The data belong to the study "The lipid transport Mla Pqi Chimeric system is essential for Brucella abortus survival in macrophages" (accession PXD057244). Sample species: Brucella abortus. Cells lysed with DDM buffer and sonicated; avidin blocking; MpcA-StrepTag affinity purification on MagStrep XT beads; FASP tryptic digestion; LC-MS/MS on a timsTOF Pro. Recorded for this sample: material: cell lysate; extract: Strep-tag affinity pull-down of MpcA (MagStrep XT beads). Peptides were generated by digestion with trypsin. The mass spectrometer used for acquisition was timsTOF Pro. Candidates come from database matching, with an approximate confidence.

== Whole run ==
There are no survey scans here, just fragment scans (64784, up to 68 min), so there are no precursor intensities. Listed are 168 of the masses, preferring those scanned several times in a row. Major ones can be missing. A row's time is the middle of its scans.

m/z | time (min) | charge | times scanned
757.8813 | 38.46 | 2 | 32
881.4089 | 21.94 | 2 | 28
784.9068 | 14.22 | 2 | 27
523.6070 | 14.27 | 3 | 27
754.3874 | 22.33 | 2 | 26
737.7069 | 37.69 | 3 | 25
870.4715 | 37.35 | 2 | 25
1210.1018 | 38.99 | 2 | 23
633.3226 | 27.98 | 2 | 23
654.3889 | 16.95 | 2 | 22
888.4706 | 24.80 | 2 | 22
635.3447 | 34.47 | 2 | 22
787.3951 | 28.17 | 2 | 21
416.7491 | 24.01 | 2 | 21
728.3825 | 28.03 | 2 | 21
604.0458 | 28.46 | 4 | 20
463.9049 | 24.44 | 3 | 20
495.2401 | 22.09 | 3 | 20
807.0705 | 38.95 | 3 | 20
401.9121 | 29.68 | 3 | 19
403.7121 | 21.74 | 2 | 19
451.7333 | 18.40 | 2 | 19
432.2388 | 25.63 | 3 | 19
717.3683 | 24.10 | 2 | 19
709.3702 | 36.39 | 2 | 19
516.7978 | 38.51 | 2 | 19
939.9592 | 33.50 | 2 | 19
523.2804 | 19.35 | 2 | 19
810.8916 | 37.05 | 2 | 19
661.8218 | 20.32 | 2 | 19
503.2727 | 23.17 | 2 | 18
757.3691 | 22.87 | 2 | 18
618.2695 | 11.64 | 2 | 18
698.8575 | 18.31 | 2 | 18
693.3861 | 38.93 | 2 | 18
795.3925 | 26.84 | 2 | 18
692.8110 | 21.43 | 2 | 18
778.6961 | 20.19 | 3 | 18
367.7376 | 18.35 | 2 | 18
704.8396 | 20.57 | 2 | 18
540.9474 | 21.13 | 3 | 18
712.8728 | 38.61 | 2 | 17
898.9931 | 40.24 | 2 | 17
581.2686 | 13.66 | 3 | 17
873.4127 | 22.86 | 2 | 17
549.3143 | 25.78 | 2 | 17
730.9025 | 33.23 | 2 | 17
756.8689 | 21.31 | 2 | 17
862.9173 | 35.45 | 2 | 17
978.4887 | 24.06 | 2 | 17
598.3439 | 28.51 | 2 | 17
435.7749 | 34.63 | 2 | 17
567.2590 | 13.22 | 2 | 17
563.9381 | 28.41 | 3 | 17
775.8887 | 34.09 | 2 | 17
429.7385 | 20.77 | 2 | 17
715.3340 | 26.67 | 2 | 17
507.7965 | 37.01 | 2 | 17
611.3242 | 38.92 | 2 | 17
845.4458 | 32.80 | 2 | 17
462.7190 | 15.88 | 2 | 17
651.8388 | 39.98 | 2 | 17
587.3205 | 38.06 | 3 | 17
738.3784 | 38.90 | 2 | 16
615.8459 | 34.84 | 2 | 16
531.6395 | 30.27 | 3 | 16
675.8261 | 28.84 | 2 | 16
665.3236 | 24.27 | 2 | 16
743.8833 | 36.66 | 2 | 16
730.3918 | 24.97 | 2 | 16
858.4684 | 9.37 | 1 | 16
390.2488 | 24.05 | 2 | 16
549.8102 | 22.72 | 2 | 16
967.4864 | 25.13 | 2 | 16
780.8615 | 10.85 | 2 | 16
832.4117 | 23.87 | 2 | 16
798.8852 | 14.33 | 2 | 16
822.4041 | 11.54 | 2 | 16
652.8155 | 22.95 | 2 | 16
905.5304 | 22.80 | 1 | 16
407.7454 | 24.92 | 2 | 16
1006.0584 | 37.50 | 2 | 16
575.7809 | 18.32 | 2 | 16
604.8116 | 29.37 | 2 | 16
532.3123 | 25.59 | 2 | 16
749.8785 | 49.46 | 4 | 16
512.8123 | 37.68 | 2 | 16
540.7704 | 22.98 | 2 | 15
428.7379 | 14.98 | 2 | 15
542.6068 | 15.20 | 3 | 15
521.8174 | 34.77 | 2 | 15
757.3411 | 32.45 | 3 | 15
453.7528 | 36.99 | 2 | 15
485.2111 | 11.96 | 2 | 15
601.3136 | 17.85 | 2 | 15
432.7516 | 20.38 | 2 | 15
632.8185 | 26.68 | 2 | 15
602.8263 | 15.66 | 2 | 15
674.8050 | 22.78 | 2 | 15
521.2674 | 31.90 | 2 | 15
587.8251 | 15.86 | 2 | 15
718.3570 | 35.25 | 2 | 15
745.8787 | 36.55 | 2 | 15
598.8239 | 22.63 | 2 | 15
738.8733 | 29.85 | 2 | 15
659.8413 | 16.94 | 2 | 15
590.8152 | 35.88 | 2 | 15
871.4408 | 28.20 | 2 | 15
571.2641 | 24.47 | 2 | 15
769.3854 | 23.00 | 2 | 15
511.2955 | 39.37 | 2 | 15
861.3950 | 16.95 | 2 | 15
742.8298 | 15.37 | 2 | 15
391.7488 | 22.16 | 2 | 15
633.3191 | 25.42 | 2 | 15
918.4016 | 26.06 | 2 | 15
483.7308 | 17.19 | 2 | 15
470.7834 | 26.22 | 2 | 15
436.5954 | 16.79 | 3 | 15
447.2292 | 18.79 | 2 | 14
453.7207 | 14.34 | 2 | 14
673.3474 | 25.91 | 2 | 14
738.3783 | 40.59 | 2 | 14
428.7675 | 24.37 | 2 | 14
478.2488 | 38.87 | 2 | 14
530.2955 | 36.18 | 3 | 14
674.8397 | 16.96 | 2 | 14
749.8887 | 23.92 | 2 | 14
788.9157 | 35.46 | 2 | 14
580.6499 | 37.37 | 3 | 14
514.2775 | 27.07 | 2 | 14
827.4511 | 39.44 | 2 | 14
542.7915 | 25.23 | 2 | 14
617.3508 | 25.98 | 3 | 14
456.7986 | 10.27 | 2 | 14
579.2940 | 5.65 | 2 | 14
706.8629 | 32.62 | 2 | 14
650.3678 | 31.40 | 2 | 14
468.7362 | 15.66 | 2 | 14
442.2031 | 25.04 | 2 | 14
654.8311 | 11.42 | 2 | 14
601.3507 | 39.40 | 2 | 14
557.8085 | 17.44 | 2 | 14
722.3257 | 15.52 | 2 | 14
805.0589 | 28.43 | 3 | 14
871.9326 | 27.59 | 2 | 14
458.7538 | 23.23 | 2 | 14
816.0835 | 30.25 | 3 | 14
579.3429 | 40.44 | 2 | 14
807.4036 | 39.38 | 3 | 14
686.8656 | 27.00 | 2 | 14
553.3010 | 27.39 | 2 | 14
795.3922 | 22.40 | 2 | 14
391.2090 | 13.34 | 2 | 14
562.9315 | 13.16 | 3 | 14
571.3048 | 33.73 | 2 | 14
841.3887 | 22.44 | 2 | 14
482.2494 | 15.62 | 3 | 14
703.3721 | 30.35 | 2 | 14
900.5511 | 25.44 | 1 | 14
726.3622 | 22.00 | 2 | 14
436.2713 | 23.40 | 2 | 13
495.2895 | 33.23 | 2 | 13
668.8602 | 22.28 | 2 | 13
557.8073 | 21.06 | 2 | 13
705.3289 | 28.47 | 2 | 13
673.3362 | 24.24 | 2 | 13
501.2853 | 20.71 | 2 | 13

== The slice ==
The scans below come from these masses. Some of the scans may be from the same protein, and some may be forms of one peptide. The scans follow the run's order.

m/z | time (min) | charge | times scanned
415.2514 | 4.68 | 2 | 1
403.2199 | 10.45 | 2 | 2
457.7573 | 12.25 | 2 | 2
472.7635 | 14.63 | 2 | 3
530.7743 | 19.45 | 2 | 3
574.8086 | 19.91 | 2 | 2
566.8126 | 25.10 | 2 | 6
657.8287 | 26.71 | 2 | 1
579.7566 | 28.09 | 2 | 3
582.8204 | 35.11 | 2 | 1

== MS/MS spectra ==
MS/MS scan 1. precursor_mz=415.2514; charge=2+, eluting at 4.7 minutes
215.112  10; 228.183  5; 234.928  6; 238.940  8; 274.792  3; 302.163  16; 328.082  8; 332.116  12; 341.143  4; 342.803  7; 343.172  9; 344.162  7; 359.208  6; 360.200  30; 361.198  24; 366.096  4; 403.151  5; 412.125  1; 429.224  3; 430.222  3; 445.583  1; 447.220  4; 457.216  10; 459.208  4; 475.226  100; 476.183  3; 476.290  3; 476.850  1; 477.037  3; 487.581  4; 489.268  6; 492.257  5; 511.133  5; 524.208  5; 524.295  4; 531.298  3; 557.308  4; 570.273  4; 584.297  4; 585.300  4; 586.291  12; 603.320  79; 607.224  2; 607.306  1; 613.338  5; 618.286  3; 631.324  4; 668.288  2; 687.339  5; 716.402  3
Peptide matches:
1) LIKN[Deamidated]GGAR, 95%
Peak assignments: y6²⁺ 302.16 | y4-NH3 343.17 | y4 360.20 | y5 475.23 | y6-NH3 586.29 | y6 603.32 | y7 716.40

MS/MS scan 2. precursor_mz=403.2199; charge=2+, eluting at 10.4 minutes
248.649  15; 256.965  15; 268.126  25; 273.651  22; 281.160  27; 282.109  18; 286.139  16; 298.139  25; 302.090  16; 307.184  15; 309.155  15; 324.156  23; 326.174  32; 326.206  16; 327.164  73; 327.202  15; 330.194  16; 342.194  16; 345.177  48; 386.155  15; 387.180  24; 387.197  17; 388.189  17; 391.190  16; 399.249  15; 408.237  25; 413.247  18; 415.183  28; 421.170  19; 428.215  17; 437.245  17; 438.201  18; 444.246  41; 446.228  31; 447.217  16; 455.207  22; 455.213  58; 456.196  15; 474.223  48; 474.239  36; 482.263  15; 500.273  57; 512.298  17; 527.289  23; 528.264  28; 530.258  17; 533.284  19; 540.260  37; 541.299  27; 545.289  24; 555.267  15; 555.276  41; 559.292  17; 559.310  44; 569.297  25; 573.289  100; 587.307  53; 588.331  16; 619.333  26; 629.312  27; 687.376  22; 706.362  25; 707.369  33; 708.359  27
Peptide matches: no confident match

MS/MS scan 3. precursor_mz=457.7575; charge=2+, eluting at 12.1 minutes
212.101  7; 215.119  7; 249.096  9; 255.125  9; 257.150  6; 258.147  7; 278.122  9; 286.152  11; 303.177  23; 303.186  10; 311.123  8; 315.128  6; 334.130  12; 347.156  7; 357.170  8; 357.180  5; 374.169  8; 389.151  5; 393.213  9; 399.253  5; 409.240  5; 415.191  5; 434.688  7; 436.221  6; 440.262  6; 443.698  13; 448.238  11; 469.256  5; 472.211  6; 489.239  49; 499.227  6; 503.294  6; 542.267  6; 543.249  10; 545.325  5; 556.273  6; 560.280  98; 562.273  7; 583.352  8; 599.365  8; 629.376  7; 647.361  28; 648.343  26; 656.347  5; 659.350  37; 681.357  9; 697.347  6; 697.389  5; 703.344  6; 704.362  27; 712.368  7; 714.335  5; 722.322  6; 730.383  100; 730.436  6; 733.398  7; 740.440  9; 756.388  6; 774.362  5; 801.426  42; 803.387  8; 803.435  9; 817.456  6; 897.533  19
Peptide matches:
1) LAAVAGEQR, 99%
Peak assignments: y2-NH3 286.15 | y2 303.18 | int GEQ 315.13 | y7-NH3²⁺ 357.18 | y3-NH3 415.19 | y4-NH3 472.21 | y4 489.24 | y5-H2O 542.27 | y5-NH3 543.25 | y5 560.28 | y6 659.35 | y7-H2O 712.37 | y7 730.38 | y8 801.43

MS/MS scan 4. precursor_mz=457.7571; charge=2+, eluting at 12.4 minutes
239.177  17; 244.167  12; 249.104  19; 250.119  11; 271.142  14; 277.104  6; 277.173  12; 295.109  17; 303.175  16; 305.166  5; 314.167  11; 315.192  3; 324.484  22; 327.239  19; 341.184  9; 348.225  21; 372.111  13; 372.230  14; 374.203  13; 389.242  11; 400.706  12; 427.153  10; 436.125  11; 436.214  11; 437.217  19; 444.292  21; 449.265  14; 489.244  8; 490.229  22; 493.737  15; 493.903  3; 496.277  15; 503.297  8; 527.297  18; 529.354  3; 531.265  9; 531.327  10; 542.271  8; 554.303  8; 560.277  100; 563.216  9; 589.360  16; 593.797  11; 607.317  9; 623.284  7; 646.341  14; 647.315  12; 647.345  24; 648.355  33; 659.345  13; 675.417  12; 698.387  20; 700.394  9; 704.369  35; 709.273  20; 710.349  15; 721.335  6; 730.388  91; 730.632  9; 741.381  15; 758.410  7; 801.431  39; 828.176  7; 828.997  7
Same precursor as scan 3 and at about the same time. Recurring here: that scan's y2, y4, y5, y6, y7 and y8.
Peptide matches:
1) LAAVAGEQR, 99%
Peak assignments: y2 303.18 | y4 489.24 | y5-H2O 542.27 | y5 560.28 | y6 659.35 | y7 730.39 | y8 801.43

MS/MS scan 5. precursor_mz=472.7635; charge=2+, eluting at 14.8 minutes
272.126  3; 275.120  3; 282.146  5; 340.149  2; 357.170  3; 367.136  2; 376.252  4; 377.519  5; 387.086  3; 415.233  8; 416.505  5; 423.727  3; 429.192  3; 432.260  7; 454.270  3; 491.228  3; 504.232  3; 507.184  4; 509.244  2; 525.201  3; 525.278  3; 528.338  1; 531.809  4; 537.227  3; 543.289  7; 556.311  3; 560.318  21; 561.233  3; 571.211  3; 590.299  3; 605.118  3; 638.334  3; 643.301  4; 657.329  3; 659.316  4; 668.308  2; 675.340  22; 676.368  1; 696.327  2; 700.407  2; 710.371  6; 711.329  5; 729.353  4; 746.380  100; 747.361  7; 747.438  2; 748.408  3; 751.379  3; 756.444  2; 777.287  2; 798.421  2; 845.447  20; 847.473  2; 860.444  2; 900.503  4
Peptide matches:
1) VVADQLGSR, 99%
Peak assignments: y4-NH3 415.23 | y4 432.26 | y5-NH3 543.29 | y5 560.32 | y6-H2O 657.33 | y6 675.34 | y7-NH3 729.35 | y7 746.38 | y8 845.45

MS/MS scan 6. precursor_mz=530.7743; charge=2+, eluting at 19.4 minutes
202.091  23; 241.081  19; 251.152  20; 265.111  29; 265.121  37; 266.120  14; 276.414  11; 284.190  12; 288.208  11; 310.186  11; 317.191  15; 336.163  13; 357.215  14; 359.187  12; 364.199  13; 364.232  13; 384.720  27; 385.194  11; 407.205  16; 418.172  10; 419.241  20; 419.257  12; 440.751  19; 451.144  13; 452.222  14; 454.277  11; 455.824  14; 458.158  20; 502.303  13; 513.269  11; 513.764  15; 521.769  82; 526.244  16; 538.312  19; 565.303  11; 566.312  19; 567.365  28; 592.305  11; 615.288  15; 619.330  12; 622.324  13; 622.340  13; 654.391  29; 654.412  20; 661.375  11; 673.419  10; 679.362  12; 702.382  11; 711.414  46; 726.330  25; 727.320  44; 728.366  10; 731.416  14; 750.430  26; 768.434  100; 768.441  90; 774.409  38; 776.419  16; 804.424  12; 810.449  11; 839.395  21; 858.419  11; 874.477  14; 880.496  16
Peptide matches:
1) EYGGSLHLGK, 99%
Peak assignments: a2 265.12 | y5²⁺ 284.19 | int LHL 364.23 | y8²⁺ 384.72 | y4 454.28 | prec-H2O²⁺ 521.77 | y5 567.37 | y6 654.39 | y7 711.41 | b7-H2O 726.33 | y8-H2O 750.43 | y8 768.43 | b8-H2O 839.40

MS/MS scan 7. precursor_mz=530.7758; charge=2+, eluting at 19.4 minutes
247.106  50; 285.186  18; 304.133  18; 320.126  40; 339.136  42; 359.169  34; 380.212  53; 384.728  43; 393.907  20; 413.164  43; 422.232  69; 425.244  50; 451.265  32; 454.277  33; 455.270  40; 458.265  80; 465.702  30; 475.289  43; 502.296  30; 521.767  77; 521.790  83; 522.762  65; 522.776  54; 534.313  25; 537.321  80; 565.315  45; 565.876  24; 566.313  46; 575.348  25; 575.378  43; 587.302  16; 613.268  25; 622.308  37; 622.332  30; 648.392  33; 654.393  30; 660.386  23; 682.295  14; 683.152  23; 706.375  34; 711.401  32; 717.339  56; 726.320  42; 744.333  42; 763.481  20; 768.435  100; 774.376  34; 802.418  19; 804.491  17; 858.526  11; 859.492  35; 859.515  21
The same precursor as scan 6 and at about the same time. Shared peaks include that scan's y4, y6, y8 and y8²⁺.
Peptide matches:
1) EYGGSLHLGK, 99%
Peak assignments: y8²⁺ 384.73 | y4 454.28 | prec-H2O²⁺ 521.77 | y6 654.39 | b7-H2O 726.32 | b7 744.33 | y8 768.44

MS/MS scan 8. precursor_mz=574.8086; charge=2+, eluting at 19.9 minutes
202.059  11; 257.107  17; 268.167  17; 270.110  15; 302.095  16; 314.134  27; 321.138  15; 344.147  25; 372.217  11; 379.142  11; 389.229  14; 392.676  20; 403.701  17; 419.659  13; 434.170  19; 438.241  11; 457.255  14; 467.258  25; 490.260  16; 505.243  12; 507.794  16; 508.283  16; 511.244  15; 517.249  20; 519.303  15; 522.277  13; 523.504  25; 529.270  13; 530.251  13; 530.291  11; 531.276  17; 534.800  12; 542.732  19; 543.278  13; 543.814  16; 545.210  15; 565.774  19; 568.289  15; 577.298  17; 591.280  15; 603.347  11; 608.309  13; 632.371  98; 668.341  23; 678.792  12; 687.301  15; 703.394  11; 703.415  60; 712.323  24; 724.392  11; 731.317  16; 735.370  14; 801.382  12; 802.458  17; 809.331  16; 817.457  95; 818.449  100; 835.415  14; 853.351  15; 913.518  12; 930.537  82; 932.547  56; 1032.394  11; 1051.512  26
Peptide matches:
1) AM[Oxidation]INAGVTTVR, 90%
Peak assignments: b3-CH4SO 268.17 | y9-NH3²⁺ 457.26 | b5 517.25 | y10-H2O²⁺ 530.29 | y6 632.37 | y7 703.42 | y8 817.46 | y9-NH3 913.52 | y9 930.54

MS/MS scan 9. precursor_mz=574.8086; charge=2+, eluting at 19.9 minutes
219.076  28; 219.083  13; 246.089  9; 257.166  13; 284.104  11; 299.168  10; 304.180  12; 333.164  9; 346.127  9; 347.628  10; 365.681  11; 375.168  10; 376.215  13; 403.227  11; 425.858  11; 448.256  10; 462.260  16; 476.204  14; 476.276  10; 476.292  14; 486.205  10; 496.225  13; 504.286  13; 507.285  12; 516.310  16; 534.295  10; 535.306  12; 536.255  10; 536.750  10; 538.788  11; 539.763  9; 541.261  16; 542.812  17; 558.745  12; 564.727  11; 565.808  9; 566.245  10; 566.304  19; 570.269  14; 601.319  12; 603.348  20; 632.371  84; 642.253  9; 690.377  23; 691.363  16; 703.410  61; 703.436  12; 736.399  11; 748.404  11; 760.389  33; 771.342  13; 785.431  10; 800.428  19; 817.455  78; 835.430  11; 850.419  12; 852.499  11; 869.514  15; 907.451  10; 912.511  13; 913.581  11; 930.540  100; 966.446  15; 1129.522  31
The same precursor as scan 8 and at about the same time. Recurring here: scan 8's y6, y7, y8 and y9.
Peptide matches:
1) AM[Oxidation]INAGVTTVR, 99%
Peak assignments: b2 219.08 | y2-NH3 257.17 | int M[Oxidation]IN 375.17 | y4 476.28 | prec-CH4SO²⁺ 542.81 | prec-H2O²⁺ 565.81 | prec-NH3²⁺ 566.30 | y6 632.37 | y7 703.41 | y8-NH3 800.43 | y8 817.46 | y9 930.54

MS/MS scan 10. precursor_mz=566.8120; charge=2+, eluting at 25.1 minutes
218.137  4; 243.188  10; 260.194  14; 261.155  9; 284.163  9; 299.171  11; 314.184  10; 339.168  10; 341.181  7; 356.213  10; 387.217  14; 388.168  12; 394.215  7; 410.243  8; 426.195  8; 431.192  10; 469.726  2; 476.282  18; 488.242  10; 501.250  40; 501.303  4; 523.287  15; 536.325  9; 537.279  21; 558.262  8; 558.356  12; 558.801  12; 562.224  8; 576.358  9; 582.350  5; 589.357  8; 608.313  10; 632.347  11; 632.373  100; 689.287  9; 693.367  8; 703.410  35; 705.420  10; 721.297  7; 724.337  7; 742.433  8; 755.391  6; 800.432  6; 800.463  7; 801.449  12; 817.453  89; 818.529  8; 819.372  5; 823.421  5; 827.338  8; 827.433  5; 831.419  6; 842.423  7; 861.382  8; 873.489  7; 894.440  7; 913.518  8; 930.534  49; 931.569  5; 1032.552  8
Against scan 8, this peptide measures about 15.99 Da lighter. Recurring here: scan 8's y6, y7, y8 and y9. Moved by the same mass: scan 8's b5 to 501.25.
Peptide matches:
1) AMINAGVTTVR, 99%
Peak assignments: int INA 299.17 | y4 476.28 | b5 501.25 | y6 632.37 | y7 703.41 | y8-NH3 800.43 | y8 817.45 | y9-NH3 913.52 | y9 930.53

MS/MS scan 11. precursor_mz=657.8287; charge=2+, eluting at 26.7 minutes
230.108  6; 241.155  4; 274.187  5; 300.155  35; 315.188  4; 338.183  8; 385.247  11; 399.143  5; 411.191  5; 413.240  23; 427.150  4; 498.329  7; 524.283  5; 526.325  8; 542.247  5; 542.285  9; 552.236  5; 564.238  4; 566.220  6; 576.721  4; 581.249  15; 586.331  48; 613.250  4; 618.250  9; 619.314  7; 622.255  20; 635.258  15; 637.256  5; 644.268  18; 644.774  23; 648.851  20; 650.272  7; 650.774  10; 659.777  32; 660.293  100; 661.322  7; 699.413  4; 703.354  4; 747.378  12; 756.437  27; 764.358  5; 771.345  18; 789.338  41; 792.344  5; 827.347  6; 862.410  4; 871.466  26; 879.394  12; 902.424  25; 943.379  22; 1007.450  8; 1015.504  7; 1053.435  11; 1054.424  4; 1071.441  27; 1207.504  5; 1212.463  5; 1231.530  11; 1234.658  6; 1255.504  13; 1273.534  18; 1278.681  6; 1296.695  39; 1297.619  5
Peptide matches:
1) IGEILEPGDESR, 90%
Peak assignments: b3 300.16 | a4 385.25 | b4 413.24 | a5 498.33 | b5 526.33 | y6 660.29 | y7 789.34 | y8 902.42 | y9 1015.50

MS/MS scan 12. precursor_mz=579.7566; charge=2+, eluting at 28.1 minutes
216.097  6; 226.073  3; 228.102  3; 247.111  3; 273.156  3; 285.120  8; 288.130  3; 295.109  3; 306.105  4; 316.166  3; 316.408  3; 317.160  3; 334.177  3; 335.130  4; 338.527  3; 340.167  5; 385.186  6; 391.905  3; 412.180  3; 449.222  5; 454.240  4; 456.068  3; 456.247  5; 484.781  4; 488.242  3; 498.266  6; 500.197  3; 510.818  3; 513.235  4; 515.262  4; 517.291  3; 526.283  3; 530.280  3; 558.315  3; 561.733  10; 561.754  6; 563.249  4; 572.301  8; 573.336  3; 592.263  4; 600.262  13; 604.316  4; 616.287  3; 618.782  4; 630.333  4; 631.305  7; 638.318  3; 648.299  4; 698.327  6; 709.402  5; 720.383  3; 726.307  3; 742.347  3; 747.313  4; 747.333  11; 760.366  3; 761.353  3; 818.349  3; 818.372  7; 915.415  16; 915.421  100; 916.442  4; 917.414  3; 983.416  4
Peptide matches:
1) NEPAFSLDEH, 99%
Peak assignments: a2 216.10 | y2 285.12 | int PAF 316.17 | b4 412.18 | y4 513.24 | y5 600.26 | b7-NH3 742.35 | y6 747.33 | y7 818.37 | y8 915.42

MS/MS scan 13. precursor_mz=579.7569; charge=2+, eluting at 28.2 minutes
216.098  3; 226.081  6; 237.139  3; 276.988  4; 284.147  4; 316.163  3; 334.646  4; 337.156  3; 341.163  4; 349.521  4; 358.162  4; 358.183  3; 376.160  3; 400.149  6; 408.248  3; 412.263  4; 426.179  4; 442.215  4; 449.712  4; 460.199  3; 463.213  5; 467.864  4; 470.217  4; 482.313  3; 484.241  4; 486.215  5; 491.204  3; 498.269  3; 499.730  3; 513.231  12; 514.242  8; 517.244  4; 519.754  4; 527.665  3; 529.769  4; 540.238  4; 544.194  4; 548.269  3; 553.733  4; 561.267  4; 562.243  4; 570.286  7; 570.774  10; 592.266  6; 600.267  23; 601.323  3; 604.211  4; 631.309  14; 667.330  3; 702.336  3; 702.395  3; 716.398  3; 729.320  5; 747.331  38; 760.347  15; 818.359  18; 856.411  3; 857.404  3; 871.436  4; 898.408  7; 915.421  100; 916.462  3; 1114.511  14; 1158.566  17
The same precursor as scan 12 and at about the same time. The peaks in common include scan 12's y4, y5, y6, y7 and y8.
Peptide matches:
1) NEPAFSLDEH, 99%
Peak assignments: a2 216.10 | b2-H2O 226.08 | int PAF 316.16 | int LDE 358.16 | y3 400.15 | y4 513.23 | y5 600.27 | int PAFSLD 631.31 | y6-H2O 729.32 | y6 747.33 | y7 818.36 | y8 915.42

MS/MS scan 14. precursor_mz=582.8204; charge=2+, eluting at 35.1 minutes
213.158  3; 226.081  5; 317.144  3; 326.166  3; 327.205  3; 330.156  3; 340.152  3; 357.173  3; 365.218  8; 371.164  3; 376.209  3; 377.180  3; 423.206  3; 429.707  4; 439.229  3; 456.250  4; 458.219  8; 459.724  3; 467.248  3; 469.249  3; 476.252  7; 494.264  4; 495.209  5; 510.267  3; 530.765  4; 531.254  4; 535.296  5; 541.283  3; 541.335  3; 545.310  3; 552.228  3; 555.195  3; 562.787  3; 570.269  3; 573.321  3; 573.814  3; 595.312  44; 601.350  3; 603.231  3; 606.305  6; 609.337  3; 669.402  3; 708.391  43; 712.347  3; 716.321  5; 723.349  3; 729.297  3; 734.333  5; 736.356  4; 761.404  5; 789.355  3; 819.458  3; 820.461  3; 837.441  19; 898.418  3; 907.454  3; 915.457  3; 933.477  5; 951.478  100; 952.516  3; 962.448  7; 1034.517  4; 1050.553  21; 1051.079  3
Peptide matches: none found

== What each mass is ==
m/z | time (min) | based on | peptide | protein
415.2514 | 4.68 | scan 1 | LIKN[Deamidated]GGAR | kdtA
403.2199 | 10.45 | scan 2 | not assigned | -
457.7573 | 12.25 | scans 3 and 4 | LAAVAGEQR | histidine kinase (Q57ED5)
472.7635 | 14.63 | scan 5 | VVADQLGSR | kdtA
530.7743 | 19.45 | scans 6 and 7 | EYGGSLHLGK | histidine kinase (Q57ED5)
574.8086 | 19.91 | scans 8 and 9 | AM[Oxidation]INAGVTTVR | kdtA
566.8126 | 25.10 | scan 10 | AMINAGVTTVR | kdtA
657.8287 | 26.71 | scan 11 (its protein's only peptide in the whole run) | IGEILEPGDESR | DUF1232 domain-containing protein (Q57FT7) (rests on one peptide)
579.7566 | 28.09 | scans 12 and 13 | NEPAFSLDEH | kdtA
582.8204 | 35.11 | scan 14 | not assigned | -

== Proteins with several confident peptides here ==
- Scans 1, 5, 8, 9, 10, 12 and 13: 4 peptides of 3-deoxy-D-manno-octulosonic acid transferase (kdtA, Q579N0). These scans cover residues 98-106, 365-372, 396-406 and 437-446 of its 446 residues.
- Scans 3, 4, 6 and 7: 2 peptides of histidine kinase (BruAb1_0624, Q57ED5). These scans cover residues 380-388 and 436-445 of its 462 residues.